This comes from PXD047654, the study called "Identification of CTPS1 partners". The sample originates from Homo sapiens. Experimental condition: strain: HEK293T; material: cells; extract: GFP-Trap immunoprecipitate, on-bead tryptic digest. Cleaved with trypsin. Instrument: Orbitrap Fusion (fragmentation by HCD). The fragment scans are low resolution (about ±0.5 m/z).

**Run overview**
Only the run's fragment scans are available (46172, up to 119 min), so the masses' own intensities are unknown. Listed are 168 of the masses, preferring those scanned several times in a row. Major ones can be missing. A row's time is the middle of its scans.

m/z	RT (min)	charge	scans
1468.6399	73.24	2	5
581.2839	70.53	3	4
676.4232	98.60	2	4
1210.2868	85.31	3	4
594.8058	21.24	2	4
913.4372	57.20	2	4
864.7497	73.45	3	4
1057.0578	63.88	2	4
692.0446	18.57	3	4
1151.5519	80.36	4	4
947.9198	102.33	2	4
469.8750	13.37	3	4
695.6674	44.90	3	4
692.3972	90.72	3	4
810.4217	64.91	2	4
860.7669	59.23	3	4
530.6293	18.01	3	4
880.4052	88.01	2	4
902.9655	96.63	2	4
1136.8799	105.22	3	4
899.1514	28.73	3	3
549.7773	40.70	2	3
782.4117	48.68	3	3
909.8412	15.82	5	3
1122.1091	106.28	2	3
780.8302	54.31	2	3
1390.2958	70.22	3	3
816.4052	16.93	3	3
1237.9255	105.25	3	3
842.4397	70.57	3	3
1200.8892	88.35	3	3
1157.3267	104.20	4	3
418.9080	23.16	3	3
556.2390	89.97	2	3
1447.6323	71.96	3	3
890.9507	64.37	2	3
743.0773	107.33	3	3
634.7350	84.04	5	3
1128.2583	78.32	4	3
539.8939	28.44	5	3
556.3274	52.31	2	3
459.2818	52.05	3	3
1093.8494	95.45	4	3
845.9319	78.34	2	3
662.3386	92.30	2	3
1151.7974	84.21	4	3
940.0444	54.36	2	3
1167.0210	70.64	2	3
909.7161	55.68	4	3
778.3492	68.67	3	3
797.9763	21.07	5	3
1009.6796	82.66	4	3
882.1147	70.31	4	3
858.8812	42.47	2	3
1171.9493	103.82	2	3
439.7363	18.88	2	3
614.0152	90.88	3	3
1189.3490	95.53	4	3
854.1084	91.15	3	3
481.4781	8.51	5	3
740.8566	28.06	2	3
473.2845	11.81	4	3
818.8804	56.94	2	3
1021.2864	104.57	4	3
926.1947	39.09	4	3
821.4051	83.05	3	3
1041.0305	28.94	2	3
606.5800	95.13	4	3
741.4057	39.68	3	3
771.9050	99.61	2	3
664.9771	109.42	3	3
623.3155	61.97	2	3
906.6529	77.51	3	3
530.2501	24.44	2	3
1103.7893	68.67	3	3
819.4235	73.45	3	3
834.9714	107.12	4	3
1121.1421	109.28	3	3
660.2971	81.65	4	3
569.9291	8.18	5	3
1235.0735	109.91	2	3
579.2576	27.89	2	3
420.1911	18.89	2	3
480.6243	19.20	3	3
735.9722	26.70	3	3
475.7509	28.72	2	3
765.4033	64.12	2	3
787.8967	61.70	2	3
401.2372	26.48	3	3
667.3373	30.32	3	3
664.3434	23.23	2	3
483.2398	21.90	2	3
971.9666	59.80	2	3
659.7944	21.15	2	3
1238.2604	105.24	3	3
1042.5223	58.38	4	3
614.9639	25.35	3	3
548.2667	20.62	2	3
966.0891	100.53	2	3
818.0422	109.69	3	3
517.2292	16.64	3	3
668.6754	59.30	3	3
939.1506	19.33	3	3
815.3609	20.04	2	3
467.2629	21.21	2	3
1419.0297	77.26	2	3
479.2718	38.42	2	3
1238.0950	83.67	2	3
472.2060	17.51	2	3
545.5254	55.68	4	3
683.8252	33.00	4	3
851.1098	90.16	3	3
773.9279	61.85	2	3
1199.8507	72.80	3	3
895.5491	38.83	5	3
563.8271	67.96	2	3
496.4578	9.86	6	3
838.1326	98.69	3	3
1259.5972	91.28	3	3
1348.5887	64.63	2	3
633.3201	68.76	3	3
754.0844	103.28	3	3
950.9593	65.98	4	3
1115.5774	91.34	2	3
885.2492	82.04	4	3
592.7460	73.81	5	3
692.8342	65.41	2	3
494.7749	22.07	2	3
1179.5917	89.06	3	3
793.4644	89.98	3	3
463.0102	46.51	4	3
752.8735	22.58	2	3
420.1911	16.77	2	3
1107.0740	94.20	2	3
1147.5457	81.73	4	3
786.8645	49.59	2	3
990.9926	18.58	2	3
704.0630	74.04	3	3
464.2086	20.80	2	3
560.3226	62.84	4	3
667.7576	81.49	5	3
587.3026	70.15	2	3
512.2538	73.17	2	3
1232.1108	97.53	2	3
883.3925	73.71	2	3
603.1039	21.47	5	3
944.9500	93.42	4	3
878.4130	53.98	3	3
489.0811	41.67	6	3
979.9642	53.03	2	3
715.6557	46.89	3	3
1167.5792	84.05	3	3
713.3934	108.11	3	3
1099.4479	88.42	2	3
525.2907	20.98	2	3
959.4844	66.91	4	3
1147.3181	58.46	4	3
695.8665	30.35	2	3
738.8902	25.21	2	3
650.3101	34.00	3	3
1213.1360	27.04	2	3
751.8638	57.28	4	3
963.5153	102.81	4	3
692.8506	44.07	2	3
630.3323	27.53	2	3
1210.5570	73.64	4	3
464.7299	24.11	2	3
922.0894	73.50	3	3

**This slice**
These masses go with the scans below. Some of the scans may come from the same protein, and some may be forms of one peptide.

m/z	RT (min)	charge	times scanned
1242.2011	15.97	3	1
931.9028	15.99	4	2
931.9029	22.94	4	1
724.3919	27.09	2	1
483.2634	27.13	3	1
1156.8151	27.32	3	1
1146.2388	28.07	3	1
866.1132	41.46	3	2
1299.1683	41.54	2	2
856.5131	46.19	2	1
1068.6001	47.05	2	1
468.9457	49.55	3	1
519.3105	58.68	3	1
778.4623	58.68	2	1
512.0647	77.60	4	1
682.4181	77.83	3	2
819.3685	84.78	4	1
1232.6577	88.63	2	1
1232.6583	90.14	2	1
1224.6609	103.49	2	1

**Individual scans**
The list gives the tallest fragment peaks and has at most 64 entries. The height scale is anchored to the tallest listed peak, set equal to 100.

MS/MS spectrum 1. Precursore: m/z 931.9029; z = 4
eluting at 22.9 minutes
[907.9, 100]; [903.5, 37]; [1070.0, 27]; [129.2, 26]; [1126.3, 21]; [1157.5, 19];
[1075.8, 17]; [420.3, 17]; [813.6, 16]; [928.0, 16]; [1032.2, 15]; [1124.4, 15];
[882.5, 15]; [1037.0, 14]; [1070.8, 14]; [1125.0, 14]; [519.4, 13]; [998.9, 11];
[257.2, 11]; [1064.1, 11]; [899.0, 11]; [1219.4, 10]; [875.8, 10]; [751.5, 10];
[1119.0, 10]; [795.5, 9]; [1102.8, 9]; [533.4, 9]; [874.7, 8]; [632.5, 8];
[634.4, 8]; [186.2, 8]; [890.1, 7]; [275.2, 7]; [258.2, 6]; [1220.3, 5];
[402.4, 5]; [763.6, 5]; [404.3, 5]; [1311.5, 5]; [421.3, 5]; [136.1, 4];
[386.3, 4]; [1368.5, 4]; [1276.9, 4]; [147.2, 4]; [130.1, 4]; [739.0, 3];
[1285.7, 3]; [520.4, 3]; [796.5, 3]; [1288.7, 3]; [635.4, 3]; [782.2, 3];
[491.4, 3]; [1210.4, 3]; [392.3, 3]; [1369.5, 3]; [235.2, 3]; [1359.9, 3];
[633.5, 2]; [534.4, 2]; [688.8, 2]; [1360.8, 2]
Assigned peaks: y1 +K 147.2 | y2 +Q 275.2 | y3 +E 404.3 | y4 +E 533.4 | y5 +V 632.5 | y6 +Y 795.5 | y7 +S 882.5 | y11 1285.7 | y18 2+ 1075.8 | y19 2+ +T 1126.3 | y21 2+ +GE 1219.4 | y22 2+ +D 1276.9 | y28 3+ 1102.8 | b3 +AGK 257.2 | b4 +Y 420.3 | b5 +V 519.4 | b6 +D 634.4 | b7 +E 763.6 | b11 1288.7 | y3-H2O 386.3 | y23-H3PO4 2+ 1311.5 | b4-H2O 402.4 | b13-H3PO4 2+ 688.8 | a4 392.3 | a5 491.4 | precursor-H3PO4 4+ 907.9 | Imm-Y 136.1 | b4 isotope 421.3 | b5 isotope 520.4 | y4 isotope 534.4 | y5 isotope 633.5 | b6 isotope 635.4 | y6 isotope 796.5
Hits:
- AGKYVDEENS(+79.97)DGETSNHRLQETSSQSYVEEQK [good]
Protein: Protein KRI1 homolog (KRI1, Q8N9T8)

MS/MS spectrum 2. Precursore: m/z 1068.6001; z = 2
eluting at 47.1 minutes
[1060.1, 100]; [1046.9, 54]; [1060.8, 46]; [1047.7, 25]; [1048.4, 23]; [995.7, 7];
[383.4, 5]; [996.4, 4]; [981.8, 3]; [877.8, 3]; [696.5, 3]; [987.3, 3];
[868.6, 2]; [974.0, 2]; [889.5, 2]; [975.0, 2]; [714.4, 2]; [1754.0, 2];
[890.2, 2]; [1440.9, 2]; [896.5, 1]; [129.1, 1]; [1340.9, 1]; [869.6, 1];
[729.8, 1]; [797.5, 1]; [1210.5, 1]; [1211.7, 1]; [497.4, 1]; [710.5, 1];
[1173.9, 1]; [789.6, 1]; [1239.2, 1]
Assigned peaks: y15 2+ 877.8 | b3 +IIR 383.4 | b6 +PSE 696.5 | b7 +T 797.5 | b8 +A 868.6 | b15 2+ 889.5 | b17 2+ +LV 995.7 | y1-H2O 129.1 | y4-H2O 497.4 | b12-NH3 1340.9 | precursor-H2O 2+ 1060.1 | b8 isotope 869.6
Hits:
- IIRPSETAGRYITYRLVQ [good]
Protein: DNA-directed RNA polymerases I, II, and III subunit RPABC1 (POLR2E, P19388)

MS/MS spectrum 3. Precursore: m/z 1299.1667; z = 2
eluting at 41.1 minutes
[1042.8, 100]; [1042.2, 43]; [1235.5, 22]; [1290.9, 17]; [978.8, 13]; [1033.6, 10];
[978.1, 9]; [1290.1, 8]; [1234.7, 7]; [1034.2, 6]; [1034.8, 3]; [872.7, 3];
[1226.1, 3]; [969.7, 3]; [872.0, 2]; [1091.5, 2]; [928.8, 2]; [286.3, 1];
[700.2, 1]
Assigned peaks: y18 2+ 1042.2 | b21 2+ 1226.1
Hits:
- VWLDPNETNEIANANSRQQIRK as its M+1 isotope [good]
Protein: Large ribosomal subunit protein eL19 (RPL19, P84098)

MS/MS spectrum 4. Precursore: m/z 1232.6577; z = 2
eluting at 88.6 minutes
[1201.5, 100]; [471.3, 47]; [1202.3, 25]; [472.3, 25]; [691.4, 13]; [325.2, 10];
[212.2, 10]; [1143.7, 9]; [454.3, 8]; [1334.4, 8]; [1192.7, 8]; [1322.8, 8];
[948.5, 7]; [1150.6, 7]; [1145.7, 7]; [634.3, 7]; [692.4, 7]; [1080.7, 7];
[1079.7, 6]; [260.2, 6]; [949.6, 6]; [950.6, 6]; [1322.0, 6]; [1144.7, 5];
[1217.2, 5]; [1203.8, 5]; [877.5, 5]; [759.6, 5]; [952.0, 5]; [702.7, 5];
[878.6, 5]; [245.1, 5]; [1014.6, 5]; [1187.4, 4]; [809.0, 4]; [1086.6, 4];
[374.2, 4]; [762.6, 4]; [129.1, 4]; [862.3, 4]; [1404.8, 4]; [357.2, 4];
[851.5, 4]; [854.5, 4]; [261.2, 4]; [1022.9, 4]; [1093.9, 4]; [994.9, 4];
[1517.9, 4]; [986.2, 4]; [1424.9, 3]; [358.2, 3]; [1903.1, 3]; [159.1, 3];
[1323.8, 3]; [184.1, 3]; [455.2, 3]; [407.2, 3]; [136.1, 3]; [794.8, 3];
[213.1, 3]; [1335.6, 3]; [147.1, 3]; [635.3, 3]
Assigned peaks: y1 +K 147.1 | y2 +L 260.2 | y3 +N 374.2 | y4 +P 471.3 | y5 +Y 634.3 | y6 +G 691.4 | y7 +W 877.5 | y8 +A 948.5 | b9 1014.6 | b10 +E 1143.7 | y1-H2O 129.1 | y3-NH3 357.2 | y4-NH3 454.3 | Imm-Y 136.1 | y4-NH3 isotope 455.2 | y5 isotope 635.3 | y6 isotope 692.4 | b10 isotope 1144.7
Hits:
- ASINM(+15.99)LRIVEPYIAWGYPNLK [firm]
Protein: Large ribosomal subunit protein uL30 (RPL7, P18124)

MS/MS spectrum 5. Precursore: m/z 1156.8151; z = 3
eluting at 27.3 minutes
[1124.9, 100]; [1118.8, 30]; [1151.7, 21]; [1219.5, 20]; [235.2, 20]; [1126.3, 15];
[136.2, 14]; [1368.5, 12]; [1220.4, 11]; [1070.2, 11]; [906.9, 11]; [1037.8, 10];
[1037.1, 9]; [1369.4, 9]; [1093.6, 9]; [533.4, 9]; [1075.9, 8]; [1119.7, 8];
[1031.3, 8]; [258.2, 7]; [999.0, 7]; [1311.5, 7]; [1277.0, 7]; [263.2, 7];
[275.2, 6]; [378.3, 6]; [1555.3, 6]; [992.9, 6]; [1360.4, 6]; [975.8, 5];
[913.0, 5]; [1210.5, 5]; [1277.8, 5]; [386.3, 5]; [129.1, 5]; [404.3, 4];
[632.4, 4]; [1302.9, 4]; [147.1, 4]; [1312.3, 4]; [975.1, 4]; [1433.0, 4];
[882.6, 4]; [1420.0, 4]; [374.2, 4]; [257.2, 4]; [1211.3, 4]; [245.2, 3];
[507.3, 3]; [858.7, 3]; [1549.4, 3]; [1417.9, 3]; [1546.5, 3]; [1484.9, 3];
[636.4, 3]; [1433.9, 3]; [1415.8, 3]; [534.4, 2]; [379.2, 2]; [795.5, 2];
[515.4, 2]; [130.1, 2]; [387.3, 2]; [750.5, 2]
Compared with scan 1, the neutral mass is about 256.16 Da lighter. Shared peaks include scan 1's y4, y5, y6, y7, y18 2+, y19 2+, y21 2+ and y22 2+. Shifted by that mass: scan 1's b5 to 263.2 (b2 here), b6 to 378.3 (b3 here), b7 to 507.3 (b4 here).
Assigned peaks: y1 +K 147.1 | y2 +Q 275.2 | y3 +E 404.3 | y4 +E 533.4 | y5 +V 632.4 | y6 +Y 795.5 | y7 +S 882.6 | y15 2+ 906.9 | y16 2+ +H 975.1 | y18 2+ +SN 1075.9 | y19 2+ +T 1126.3 | y21 2+ +GE 1219.5 | y22 2+ +D 1277.0 | y23 2+ +S(+79.97) 1360.4 | y26 2+ +EEN 1546.5 | b2 +YV 263.2 | b3 +D 378.3 | b4 +E 507.3 | b5 +E 636.4 | b6 +N 750.5 | y1-H2O 129.1 | y2-H2O 257.2 | y3-H2O 386.3 | y4-H2O 515.4 | y24-H3PO4 2+ 1368.5 | y25-H3PO4 2+ 1433.0 | y27-H3PO4 3+ 1037.1 | b2-H2O 245.2 | b15-H3PO4 2+ 858.7 | b25-H3PO4 2+ 1420.0 | a2 235.2 | Imm-Y 136.2 | y4 isotope 534.4
Hits:
- YVDEENS(+79.97)DGETSNHRLQETSSQSYVEEQK [good]
Protein: Protein KRI1 homolog (KRI1, Q8N9T8)

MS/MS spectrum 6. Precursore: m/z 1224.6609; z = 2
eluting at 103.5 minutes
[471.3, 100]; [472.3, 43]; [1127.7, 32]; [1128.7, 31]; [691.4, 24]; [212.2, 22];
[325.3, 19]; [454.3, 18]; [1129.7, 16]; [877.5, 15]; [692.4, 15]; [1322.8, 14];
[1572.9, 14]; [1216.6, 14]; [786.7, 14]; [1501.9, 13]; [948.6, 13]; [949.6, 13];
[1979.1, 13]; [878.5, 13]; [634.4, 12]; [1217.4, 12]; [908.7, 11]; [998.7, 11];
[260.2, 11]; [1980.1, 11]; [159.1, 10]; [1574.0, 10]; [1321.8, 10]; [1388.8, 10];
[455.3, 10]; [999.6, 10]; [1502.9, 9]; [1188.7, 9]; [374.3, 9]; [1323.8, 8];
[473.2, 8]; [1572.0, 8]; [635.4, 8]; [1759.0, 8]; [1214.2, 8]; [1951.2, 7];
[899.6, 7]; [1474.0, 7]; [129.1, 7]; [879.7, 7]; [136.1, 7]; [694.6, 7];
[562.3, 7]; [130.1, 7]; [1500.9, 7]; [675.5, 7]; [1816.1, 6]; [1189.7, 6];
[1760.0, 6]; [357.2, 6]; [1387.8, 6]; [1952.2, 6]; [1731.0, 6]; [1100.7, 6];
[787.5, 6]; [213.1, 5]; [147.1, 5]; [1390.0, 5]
Compared with scan 4, this peptide measures about 15.99 Da lighter. The peaks in common include that scan's y1, y2, y3, y4, y5, y6, y7 and y8. Shifted by that mass: that scan's b9 to 998.7, b10 to 1127.7.
Assigned peaks: y1 +K 147.1 | y2 +L 260.2 | y3 +N 374.3 | y4 +P 471.3 | y5 +Y 634.4 | y6 +G 691.4 | y7 +W 877.5 | y8 +A 948.6 | y11 +PYI 1321.8 | b8 899.6 | b9 +V 998.7 | b10 +E 1127.7 | b12 +PY 1387.8 | b12 2+ 694.6 | b13 +I 1500.9 | b14 +A 1572.0 | b14 2+ 786.7 | y1-H2O 129.1 | y3-NH3 357.2 | y4-NH3 454.3 | Imm-Y 136.1 | y4 isotope 472.3
Hits:
- ASINMLRIVEPYIAWGYPNLK [firm]
Protein: Large ribosomal subunit protein uL30 (RPL7, P18124)

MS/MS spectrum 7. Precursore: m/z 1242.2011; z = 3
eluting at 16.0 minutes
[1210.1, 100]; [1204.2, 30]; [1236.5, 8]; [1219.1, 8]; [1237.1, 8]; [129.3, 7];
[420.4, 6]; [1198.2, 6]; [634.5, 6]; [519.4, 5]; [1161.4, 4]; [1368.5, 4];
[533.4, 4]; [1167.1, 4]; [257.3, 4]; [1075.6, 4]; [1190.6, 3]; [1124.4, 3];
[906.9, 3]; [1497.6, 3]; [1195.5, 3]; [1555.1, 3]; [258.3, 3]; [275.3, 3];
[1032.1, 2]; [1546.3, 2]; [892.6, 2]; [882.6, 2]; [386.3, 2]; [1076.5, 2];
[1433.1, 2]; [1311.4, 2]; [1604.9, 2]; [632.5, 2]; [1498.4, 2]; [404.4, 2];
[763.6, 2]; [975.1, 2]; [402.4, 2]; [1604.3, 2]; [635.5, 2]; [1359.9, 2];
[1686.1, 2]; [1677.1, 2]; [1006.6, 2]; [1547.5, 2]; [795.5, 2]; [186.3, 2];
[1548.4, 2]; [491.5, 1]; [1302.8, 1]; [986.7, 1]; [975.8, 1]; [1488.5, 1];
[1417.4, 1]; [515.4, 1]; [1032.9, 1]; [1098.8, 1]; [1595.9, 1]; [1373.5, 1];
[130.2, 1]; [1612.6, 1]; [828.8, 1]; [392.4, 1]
Assigned peaks: y2 +QK 275.3 | y3 +E 404.4 | y4 +E 533.4 | y5 +V 632.5 | y6 +Y 795.5 | y7 +S 882.6 | y21 2+ 1219.1 | y26 2+ 1546.3 | b4 420.4 | b5 +V 519.4 | b6 +D 634.5 | b8 +EE 892.6 | y3-H2O 386.3 | y23-H3PO4 2+ 1311.4 | y24-H3PO4 2+ 1368.5 | y26-H3PO4 2+ 1497.6 | y27-H3PO4 2+ 1555.1 | precursor-H2O 3+ 1236.5 | b6 isotope 635.5
Hits:
- AGKYVDEENS(+79.97)DGETSNHRLQETSSQSYVEEQK [tentative]
- AGKYVDEENSDGETS(+79.97)NHRLQETSSQSYVEEQK [speculative]
- AGKYVDEENSDGET(+79.97)SNHRLQETSSQSYVEEQK [speculative]
Localization is not certain.
Protein: Protein KRI1 homolog (KRI1, Q8N9T8)

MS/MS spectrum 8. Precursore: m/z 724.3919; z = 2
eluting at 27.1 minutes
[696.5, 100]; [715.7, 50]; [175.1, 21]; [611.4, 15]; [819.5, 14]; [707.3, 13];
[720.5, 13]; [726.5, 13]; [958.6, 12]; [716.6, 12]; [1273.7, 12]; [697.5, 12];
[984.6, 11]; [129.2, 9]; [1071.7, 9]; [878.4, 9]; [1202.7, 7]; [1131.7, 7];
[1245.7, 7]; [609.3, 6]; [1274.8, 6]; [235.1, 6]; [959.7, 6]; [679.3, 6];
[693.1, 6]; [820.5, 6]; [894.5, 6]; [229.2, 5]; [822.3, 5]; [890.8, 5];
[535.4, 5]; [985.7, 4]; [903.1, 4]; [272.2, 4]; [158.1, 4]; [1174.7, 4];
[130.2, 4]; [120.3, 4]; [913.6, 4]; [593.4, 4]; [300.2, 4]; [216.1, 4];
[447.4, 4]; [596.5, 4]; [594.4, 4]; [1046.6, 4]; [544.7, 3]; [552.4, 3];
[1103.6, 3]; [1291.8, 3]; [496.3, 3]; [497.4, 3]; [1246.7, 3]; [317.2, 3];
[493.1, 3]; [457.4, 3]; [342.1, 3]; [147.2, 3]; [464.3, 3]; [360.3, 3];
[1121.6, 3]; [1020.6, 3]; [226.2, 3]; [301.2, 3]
Assigned peaks: y1 +R 175.1 | y3 +AA 317.2 | y4 +F 464.3 | y5 +A 535.4 | y7 +NA 720.5 | y8 +V 819.5 | b4 360.3 | b9 913.6 | b10 +A 984.6 | b11 +F 1131.7 | b12 +A 1202.7 | b13 +A 1273.7 | y1-NH3 158.1 | y2-NH3 229.2 | y3-NH3 300.2 | y4-NH3 447.4 | y9-NH3 958.6 | y10-NH3 1071.7 | b4-H2O 342.1 | b6-H2O 611.4 | a11 1103.6 | a12 1174.7 | a13 1245.7 | precursor-H2O 2+ 715.7 | Imm-F 120.3 | y8 isotope 820.5 | y9-NH3 isotope 959.7 | b10 isotope 985.7 | b13 isotope 1274.8
Hits:
- GSSQLRVNAAFAAR [firm]
Protein: Protein KRI1 homolog (KRI1, Q8N9T8)

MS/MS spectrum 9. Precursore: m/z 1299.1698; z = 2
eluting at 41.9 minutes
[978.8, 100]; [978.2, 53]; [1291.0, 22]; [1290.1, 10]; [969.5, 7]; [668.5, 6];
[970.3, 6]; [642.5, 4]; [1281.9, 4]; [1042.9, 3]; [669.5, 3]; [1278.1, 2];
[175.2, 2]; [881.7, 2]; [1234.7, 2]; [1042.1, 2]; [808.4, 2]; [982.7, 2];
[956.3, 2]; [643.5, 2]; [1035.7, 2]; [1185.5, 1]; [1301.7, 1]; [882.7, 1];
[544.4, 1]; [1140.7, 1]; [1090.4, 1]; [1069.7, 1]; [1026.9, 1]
Assigned peaks: y1 +R 175.2 | y4 +QQI 544.4 | y17 2+ 978.2 | y21 2+ 1234.7 | b5 642.5 | b5 isotope 643.5
Hits:
- KVWLDPNETNEIANANSRQQIR as its M+1 isotope [good]
Protein: Large ribosomal subunit protein eL19 (RPL19, P84098)

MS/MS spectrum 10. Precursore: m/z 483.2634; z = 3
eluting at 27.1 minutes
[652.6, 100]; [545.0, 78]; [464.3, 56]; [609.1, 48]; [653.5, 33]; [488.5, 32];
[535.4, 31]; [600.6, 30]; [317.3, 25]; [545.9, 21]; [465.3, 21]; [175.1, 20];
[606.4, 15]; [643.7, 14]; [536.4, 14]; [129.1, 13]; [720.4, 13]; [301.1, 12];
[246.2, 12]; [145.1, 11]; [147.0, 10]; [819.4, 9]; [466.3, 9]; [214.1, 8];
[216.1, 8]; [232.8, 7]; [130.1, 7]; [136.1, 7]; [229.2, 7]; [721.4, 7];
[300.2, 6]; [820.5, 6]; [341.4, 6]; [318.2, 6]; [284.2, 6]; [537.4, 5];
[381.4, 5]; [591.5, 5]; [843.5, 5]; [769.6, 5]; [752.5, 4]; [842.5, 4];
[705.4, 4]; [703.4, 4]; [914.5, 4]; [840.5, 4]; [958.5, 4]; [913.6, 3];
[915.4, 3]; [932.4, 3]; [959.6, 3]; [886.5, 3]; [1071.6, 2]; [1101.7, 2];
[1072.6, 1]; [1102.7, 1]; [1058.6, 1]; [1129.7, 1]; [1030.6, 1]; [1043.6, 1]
Same neutral mass as scan 8, at another charge and at about the same time. Recurring here: scan 8's b9, y1, y3, y4, y5, y7 and y8.
Assigned peaks: y1 +R 175.1 | y2 +A 246.2 | y3 +A 317.3 | y4 +F 464.3 | y4 2+ 232.8 | y5 +A 535.4 | y6 +A 606.4 | y7 +N 720.4 | y8 +V 819.4 | y9 2+ +R 488.5 | y10 2+ +L 545.0 | y11 2+ +Q 609.1 | y12 2+ +S 652.6 | b2 +GS 145.1 | b8 842.5 | b9 +A 913.6 | y2-NH3 229.2 | y3-NH3 300.2 | y7-NH3 703.4 | y9-NH3 958.5 | y11-NH3 2+ 600.6 | b3-H2O 214.1 | y4 isotope 465.3 | y5 isotope 536.4 | y7 isotope 721.4
Hits:
- GSSQLRVNAAFAAR [firm]
Protein: Protein KRI1 homolog (KRI1, Q8N9T8)

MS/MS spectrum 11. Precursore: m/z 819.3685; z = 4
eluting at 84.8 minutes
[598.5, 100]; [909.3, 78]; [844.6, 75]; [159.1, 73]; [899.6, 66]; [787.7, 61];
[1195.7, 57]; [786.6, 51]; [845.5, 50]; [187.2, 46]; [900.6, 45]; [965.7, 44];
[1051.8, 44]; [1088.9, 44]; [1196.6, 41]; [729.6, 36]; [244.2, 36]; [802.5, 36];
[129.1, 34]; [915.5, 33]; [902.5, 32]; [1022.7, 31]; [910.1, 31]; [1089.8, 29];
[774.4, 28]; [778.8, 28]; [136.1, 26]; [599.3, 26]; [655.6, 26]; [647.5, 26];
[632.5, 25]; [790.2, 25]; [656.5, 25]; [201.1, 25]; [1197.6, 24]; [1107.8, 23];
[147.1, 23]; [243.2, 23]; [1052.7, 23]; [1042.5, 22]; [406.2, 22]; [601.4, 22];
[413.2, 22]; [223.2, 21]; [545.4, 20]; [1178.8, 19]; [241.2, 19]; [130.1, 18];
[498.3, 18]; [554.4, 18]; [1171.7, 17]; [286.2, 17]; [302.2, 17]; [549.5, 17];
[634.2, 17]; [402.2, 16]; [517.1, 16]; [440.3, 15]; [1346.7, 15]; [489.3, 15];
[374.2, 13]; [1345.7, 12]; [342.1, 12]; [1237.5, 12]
Assigned peaks: y1 +K 147.1 | y3 +MQ 406.2 | y5 +QL 647.5 | y7 +HD 899.6 | y10 +PAQ 1195.7 | y10 2+ 598.5 | y14 2+ 844.6 | y16 2+ +LE 965.7 | y17 2+ +D 1022.7 | y18 2+ +G 1051.8 | y20 3+ +EE 787.7 | y21 2+ +L 1237.5 | b2 +VT 201.1 | b6 632.5 | b8 +LG 802.5 | b9 +L 915.5 | b13 1345.7 | b20 2+ 1088.9 | y1-H2O 129.1 | y18-H2O 2+ 1042.5 | y20-H2O 2+ 1171.7 | a8 774.4 | y12 2+ or b14 2+ 729.6 | y15 2+ or b17 2+ 909.3 | y7 isotope 900.6 | y10 isotope 1196.6
Hits:
- VTGNEMLGLEEGDLEDDFDPAQHDQLMQK [firm]
Protein: Protein KRI1 homolog (KRI1, Q8N9T8)

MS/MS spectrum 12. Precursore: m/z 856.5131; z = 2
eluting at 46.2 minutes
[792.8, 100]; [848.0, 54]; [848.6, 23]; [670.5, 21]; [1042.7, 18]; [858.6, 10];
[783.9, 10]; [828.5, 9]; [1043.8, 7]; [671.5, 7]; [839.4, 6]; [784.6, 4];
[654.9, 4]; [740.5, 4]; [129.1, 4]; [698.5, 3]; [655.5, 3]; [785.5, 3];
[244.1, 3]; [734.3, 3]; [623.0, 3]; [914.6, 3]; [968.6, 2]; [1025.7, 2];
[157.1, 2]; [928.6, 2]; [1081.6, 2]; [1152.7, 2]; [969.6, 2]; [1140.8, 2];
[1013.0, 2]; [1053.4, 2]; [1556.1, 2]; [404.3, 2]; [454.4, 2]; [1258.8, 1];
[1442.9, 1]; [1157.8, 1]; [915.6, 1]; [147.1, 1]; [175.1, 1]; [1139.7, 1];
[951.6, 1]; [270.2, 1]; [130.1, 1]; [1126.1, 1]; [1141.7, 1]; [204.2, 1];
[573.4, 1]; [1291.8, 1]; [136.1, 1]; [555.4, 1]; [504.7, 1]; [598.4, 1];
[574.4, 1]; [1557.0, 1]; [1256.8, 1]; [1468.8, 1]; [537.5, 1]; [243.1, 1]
Assigned peaks: y10 1042.7 | b6 670.5 | b7 +N 784.6 | b9 +AL 968.6 | b13 2+ 698.5 | b15 2+ +LG 783.9 | y8-H2O 839.4 | y10-NH3 1025.7 | precursor-H2O 2+ 848.0 | b6 isotope 671.5 | b9 isotope 969.6 | y10 isotope 1043.8
Hits:
- RIALTDNALIARSLGK [firm]
Protein: Large ribosomal subunit protein uL30 (RPL7, P18124)

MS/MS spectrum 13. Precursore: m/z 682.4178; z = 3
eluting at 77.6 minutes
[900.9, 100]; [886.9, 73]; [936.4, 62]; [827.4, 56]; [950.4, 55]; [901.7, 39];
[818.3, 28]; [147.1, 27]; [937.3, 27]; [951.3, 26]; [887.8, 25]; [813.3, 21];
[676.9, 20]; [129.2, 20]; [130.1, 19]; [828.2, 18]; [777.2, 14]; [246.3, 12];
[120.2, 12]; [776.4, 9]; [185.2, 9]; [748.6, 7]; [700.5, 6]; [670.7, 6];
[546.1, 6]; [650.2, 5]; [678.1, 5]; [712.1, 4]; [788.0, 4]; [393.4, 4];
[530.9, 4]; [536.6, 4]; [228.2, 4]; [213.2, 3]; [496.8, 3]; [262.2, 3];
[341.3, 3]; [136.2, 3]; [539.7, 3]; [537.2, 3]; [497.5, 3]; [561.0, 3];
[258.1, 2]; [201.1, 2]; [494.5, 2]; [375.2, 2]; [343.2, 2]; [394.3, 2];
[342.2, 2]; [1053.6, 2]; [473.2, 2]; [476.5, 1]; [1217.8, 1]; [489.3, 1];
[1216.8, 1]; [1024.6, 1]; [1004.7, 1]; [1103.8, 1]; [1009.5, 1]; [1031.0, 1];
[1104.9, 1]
Assigned peaks: y1 +K 147.1 | y2 +V 246.3 | y3 +F 393.4 | y4 +T 494.5 | y9 1053.6 | b2 +VL 213.2 | b3 +Q 341.3 | b8 2+ 496.8 | b9 2+ +Q 561.0 | b13 2+ 776.4 | b14 2+ +T 827.4 | b15 2+ +F 900.9 | b16 2+ +V 950.4 | y1-H2O 129.2 | y2-H2O 228.2 | a2 185.2 | Imm-F 120.2
Hits:
- VLQLLRLRQIFNGTFVK [firm]
Protein: Large ribosomal subunit protein uL30 (RPL7, P18124)

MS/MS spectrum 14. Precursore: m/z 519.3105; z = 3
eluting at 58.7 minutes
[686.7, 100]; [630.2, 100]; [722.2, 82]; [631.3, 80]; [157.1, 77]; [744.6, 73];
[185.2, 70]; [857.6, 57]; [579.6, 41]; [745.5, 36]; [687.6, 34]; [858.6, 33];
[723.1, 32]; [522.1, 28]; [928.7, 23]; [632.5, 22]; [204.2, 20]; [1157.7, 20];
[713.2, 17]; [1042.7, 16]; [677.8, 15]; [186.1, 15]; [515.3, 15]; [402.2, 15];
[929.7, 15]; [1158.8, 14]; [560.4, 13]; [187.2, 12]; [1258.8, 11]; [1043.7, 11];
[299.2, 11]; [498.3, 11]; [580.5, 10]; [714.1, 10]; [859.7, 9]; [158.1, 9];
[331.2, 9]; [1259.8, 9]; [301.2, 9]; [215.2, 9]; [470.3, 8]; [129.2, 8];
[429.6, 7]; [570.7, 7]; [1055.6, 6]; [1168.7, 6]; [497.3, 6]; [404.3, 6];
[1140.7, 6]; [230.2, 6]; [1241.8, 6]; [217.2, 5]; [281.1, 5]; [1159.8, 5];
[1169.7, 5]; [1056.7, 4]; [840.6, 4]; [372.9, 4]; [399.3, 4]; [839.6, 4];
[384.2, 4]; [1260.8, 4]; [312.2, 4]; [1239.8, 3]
Assigned peaks: y2 +GK 204.2 | y4 +SL 404.3 | y5 +R 560.4 | y7 +IA 744.6 | y7 2+ 372.9 | y8 +L 857.6 | y8 2+ 429.6 | y9 +A 928.7 | y10 +N 1042.7 | y10 2+ 522.1 | y11 +D 1157.7 | y11 2+ 579.6 | y12 +T 1258.8 | y12 2+ 630.2 | y13 2+ +L 686.7 | y14 2+ +A 722.2 | b2 +IA 185.2 | b4 +LT 399.3 | b12 1239.8 | y1-H2O 129.2 | y3-H2O 299.2 | y8-H2O 839.6 | y8-NH3 840.6 | y11-NH3 1140.7 | y12-NH3 1241.8 | b5-NH3 497.3 | a2 157.1 | y7 isotope 745.5 | y8 isotope 858.6 | y9 isotope 929.7 | y10 isotope 1043.7 | y11 isotope 1158.8 | y12 isotope 1259.8
Hits:
- IALTDNALIARSLGK [firm]
Protein: Large ribosomal subunit protein uL30 (RPL7, P18124)

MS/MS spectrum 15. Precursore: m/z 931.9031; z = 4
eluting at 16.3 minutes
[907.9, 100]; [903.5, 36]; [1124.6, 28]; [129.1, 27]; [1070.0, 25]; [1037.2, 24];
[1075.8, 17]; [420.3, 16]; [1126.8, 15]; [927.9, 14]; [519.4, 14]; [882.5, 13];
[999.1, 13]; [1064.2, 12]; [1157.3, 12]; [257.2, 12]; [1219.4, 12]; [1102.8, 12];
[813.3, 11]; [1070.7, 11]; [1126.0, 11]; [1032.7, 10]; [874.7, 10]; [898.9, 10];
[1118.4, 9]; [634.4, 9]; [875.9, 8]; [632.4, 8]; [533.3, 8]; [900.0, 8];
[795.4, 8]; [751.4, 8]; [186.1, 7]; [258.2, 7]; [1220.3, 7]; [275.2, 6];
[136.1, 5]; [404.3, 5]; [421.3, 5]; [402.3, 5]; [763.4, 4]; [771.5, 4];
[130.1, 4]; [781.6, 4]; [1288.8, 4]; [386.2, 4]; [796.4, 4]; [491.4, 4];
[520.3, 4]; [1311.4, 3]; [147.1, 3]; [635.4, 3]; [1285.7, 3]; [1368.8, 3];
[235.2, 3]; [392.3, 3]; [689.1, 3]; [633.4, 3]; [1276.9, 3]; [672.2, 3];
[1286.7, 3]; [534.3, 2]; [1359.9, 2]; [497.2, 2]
The same precursor as scan 1, but 7 min earlier. The peaks in common include scan 1's y6, y7, y11, y18 2+, y19 2+, y21 2+, y22 2+ and y28 3+.
Assigned peaks: y1 +K 147.1 | y2 +Q 275.2 | y3 +E 404.3 | y4 +E 533.3 | y5 +V 632.4 | y6 +Y 795.4 | y7 +S 882.5 | y11 1285.7 | y18 2+ 1075.8 | y19 2+ +T 1126.0 | y21 2+ +GE 1219.4 | y21 3+ 813.3 | y22 2+ +D 1276.9 | y28 3+ 1102.8 | y29 3+ +Y 1157.3 | b2 +AG 129.1 | b3 +K 257.2 | b4 +Y 420.3 | b5 +V 519.4 | b6 +D 634.4 | b7 +E 763.4 | y3-H2O 386.2 | y23-H3PO4 2+ 1311.4 | b4-H2O 402.3 | b30-H3PO4 3+ 1118.4 | a4 392.3 | a5 491.4 | Imm-Y 136.1 | b4 isotope 421.3 | b5 isotope 520.3 | y4 isotope 534.3 | y5 isotope 633.4 | b6 isotope 635.4 | y6 isotope 796.4 | y11 isotope 1286.7
Hits:
- AGKYVDEENS(+79.97)DGETSNHRLQETSSQSYVEEQK [good]
Protein: Protein KRI1 homolog (KRI1, Q8N9T8)

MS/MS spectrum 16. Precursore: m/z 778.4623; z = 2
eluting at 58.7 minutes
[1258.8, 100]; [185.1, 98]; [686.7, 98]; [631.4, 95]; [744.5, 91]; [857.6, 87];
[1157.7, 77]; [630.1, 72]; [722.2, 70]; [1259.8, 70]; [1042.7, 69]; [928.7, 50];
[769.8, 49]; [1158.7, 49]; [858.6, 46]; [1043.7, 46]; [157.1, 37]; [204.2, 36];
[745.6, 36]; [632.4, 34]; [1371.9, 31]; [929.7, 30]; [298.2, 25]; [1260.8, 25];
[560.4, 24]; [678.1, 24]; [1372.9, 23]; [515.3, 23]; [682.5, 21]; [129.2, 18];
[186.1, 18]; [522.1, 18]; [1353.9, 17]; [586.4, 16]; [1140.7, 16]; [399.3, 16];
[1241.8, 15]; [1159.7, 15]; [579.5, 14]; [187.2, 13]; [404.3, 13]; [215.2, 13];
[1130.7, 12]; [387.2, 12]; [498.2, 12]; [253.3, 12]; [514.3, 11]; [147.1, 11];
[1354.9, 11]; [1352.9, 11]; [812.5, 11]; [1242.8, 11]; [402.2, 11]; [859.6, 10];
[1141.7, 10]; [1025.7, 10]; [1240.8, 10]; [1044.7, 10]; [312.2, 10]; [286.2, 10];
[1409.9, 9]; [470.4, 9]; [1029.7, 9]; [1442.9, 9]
Same neutral mass as scan 14, at another charge and at about the same time. The peaks in common include scan 14's y10, y10 2+, y11, y11 2+, y12, y12 2+, y13 2+ and y14 2+.
Assigned peaks: y1 +K 147.1 | y2 +G 204.2 | y4 +SL 404.3 | y5 +R 560.4 | y6 +A 631.4 | y7 +I 744.5 | y8 +L 857.6 | y9 +A 928.7 | y10 +N 1042.7 | y10 2+ 522.1 | y11 +D 1157.7 | y11 2+ 579.5 | y12 +T 1258.8 | y12 2+ 630.1 | y13 +L 1371.9 | y13 2+ 686.7 | y14 +A 1442.9 | y14 2+ 722.2 | b2 +IA 185.1 | b3 +L 298.2 | b4 +T 399.3 | b5 +D 514.3 | b8 +NAL 812.5 | b13 1352.9 | b14 +G 1409.9 | y1-H2O 129.2 | y10-NH3 1025.7 | y11-NH3 1140.7 | y12-H2O 1240.8 | y12-NH3 1241.8 | y13-H2O 1353.9 | b7-NH3 682.5 | a2 157.1 | precursor-H2O 2+ 769.8 | y6 isotope 632.4 | y7 isotope 745.6 | y8 isotope 858.6 | y9 isotope 929.7 | y10 isotope 1043.7 | y11-NH3 isotope 1141.7 | y11 isotope 1158.7 | y12-NH3 isotope 1242.8 | y12 isotope 1259.8 | y13 isotope 1372.9
Hits:
- IALTDNALIARSLGK [firm]
Protein: Large ribosomal subunit protein uL30 (RPL7, P18124)

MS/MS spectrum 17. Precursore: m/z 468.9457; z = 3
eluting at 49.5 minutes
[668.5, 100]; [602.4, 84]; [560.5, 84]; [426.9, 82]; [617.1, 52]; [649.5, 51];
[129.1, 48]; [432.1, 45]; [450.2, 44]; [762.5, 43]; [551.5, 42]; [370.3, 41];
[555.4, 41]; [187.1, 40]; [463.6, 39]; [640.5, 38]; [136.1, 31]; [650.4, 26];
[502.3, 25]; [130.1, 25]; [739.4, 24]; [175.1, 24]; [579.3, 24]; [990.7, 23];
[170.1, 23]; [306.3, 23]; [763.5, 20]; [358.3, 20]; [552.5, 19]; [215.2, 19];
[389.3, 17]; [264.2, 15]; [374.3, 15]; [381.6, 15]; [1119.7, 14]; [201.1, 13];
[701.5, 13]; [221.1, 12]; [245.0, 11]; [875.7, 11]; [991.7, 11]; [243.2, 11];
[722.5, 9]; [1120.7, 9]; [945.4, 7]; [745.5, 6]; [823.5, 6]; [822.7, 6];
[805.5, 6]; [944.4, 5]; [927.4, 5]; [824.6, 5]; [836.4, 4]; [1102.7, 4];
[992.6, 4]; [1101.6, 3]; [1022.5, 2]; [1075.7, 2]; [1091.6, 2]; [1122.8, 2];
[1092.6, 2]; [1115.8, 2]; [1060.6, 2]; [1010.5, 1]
Assigned peaks: y1 +R 175.1 | y3 +AK 374.3 | y5 +FK 649.5 | y6 +L 762.5 | y6 2+ 381.6 | y7 +I 875.7 | y8 +D 990.7 | y9 +E 1119.7 | y9 2+ 560.5 | y10 2+ +I 617.1 | b10 1102.7 | y6-NH3 745.5 | y9-H2O 1101.6 | y4 or a5 502.3 | y5 isotope 650.4 | y6 isotope 763.5 | y8 isotope 991.7 | y9 isotope 1120.7
Hits:
- ATIEDILFKAKR [firm]
Protein: General transcription factor IIH subunit 2-like protein (GTF2H2C, Q6P1K8) (or a close relative)

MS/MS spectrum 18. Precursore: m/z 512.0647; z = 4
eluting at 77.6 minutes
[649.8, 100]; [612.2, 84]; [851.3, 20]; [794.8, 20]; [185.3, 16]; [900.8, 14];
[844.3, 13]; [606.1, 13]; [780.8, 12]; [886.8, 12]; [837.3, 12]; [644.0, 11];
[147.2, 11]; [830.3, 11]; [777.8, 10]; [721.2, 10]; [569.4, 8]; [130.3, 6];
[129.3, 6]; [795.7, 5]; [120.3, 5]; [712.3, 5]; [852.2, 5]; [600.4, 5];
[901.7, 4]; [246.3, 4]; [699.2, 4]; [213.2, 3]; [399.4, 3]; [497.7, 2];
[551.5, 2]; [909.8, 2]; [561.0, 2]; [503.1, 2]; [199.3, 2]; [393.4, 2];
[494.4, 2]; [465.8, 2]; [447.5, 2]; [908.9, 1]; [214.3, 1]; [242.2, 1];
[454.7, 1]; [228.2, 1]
Same neutral mass as scan 13, at another charge and at about the same time. Shared peaks include that scan's b2, b9 2+, b15 2+, y1 and y2.
Assigned peaks: y1 +K 147.2 | y2 +V 246.3 | y5 +GTF 551.5 | y15 3+ 612.2 | y16 3+ +L 649.8 | b2 +VL 213.2 | b9 2+ 561.0 | b15 2+ 900.8 | y14-H2O 2+ 844.3 | a2 185.3 | Imm-F 120.3
Hits:
- VLQLLRLRQIFNGTFVK [firm]
Protein: Large ribosomal subunit protein uL30 (RPL7, P18124)

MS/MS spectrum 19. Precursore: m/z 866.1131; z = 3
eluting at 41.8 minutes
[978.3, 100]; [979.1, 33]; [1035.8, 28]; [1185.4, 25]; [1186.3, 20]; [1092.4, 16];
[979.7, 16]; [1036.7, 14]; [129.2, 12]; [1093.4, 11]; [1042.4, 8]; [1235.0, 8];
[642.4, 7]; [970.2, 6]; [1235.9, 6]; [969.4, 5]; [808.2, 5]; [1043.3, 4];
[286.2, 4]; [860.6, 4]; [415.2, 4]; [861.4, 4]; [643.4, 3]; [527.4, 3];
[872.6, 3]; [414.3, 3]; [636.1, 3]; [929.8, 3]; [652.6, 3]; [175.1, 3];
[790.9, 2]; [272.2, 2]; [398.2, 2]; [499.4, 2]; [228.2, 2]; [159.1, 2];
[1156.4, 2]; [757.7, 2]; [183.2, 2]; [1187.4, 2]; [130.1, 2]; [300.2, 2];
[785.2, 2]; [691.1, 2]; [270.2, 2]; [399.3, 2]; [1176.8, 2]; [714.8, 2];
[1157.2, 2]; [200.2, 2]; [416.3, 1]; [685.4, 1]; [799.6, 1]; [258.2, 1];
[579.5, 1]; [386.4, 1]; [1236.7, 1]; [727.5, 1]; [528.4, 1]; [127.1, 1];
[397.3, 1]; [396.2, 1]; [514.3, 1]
Assigned peaks: y1 +R 175.1 | y11 2+ 636.1 | y13 2+ +NE 757.7 | y15 2+ +ET 872.6 | y16 2+ +N 929.8 | y17 2+ +P 978.3 | y18 2+ +D 1035.8 | y19 2+ +L 1092.4 | y20 2+ +W 1185.4 | b2 +KV 228.2 | b3 +W 414.3 | b4 +L 527.4 | b5 +D 642.4 | y3-H2O 398.2 | Imm-W 159.1 | b4 isotope 528.4 | b5 isotope 643.4
Hits:
- KVWLDPNETNEIANANSRQQIR [firm]
Protein: Large ribosomal subunit protein eL19 (RPL19, P84098)

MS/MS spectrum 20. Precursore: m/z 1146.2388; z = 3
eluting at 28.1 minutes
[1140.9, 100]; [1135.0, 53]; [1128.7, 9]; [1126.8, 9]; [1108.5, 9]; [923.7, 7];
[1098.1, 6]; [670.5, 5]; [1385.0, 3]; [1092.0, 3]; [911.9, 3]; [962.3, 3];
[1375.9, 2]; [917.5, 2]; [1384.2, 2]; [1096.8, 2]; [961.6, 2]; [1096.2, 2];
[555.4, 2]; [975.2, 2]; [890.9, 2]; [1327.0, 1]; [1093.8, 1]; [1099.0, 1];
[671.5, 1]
Assigned peaks: y26 2+ 1384.2 | y27 3+ +D 961.6 | b5 555.4 | b6 +D 670.5 | b6 isotope 671.5
Hits:
- KLPSEDDEAEELKALSPAESPVVAWSDPTTPK [tentative]
Protein: Cyclic nucleotide-gated channel beta-1 (CNGB1, Q14028), if the peptide is right

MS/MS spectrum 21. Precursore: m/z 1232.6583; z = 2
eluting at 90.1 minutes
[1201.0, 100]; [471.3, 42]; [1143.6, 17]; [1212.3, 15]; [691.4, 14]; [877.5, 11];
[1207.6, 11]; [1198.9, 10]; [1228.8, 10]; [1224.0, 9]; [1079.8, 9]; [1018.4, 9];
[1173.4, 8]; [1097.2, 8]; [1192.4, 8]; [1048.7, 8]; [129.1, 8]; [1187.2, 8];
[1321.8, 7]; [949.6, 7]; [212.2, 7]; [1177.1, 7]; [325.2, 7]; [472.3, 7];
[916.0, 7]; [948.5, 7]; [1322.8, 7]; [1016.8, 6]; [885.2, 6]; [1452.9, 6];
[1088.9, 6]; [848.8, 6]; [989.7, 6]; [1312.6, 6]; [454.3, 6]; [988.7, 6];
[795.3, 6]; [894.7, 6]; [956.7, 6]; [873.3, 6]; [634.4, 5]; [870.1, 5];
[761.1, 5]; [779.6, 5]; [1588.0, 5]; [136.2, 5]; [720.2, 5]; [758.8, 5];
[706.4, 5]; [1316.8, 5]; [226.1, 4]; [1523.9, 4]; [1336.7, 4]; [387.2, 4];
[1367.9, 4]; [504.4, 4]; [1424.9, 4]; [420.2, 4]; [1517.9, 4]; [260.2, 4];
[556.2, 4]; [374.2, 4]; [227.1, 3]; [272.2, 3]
The same precursor as scan 4, but 2 min later. The peaks in common include that scan's b10, y2, y3, y4, y5, y6, y7 and y8.
Assigned peaks: y2 +LK 260.2 | y3 +N 374.2 | y4 +P 471.3 | y5 +Y 634.4 | y6 +G 691.4 | y7 +W 877.5 | y8 +A 948.5 | y11 +PYI 1321.8 | y18 2+ 1097.2 | b3 +ASI 272.2 | b10 1143.6 | b14 1588.0 | y1-H2O 129.1 | y4-NH3 454.3 | y10-NH3 1207.6 | precursor-H2O 2+ 1224.0 | Imm-Y 136.2 | y4 isotope 472.3 | y11 isotope 1322.8
Hits:
- ASINM(+15.99)LRIVEPYIAWGYPNLK [firm]
Protein: Large ribosomal subunit protein uL30 (RPL7, P18124)

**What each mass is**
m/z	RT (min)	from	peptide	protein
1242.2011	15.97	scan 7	AGKYVDEENS(+79.97)DGETSNHRLQETSSQSYVEEQK (site uncertain)	KRI1
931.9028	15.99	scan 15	AGKYVDEENS(+79.97)DGETSNHRLQETSSQSYVEEQK	KRI1
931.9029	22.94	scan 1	AGKYVDEENS(+79.97)DGETSNHRLQETSSQSYVEEQK	KRI1
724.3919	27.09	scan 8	GSSQLRVNAAFAAR	KRI1
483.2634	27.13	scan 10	GSSQLRVNAAFAAR	KRI1
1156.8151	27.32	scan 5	YVDEENS(+79.97)DGETSNHRLQETSSQSYVEEQK	KRI1
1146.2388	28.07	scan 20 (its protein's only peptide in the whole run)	KLPSEDDEAEELKALSPAESPVVAWSDPTTPK (uncertain)	CNGB1, if the peptide is right (rests on one peptide)
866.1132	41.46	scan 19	KVWLDPNETNEIANANSRQQIR	RPL19
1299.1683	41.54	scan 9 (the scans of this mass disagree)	KVWLDPNETNEIANANSRQQIR as its M+1 isotope	RPL19
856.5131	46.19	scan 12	RIALTDNALIARSLGK	RPL7
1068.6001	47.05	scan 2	IIRPSETAGRYITYRLVQ	POLR2E
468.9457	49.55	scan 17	ATIEDILFKAKR	GTF2H2C (or a close relative)
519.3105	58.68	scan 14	IALTDNALIARSLGK	RPL7
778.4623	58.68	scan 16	IALTDNALIARSLGK	RPL7
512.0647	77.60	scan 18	VLQLLRLRQIFNGTFVK	RPL7
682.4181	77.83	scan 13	VLQLLRLRQIFNGTFVK	RPL7
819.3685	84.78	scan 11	VTGNEMLGLEEGDLEDDFDPAQHDQLMQK	KRI1
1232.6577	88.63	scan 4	ASINM(+15.99)LRIVEPYIAWGYPNLK	RPL7
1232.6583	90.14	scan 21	ASINM(+15.99)LRIVEPYIAWGYPNLK	RPL7
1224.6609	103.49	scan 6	ASINMLRIVEPYIAWGYPNLK	RPL7

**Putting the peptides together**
- Scans 1, 5, 7, 8, 10, 11 and 15: 4 peptides of Protein KRI1 homolog (KRI1, Q8N9T8). These scans cover residues 6-19, 127-158 and 371-399 of its 703 residues.
- Scans 3, 9 and 19: 2 peptides of Large ribosomal subunit protein eL19 (RPL19, P84098). These scans cover residues 21-43 of its 196 residues.
- Scans 4, 6, 12, 13, 14, 16, 18 and 21: 4 peptides of Large ribosomal subunit protein uL30 (RPL7, P18124). These scans cover residues 108-124, 128-148 and 166-181 of its 248 residues.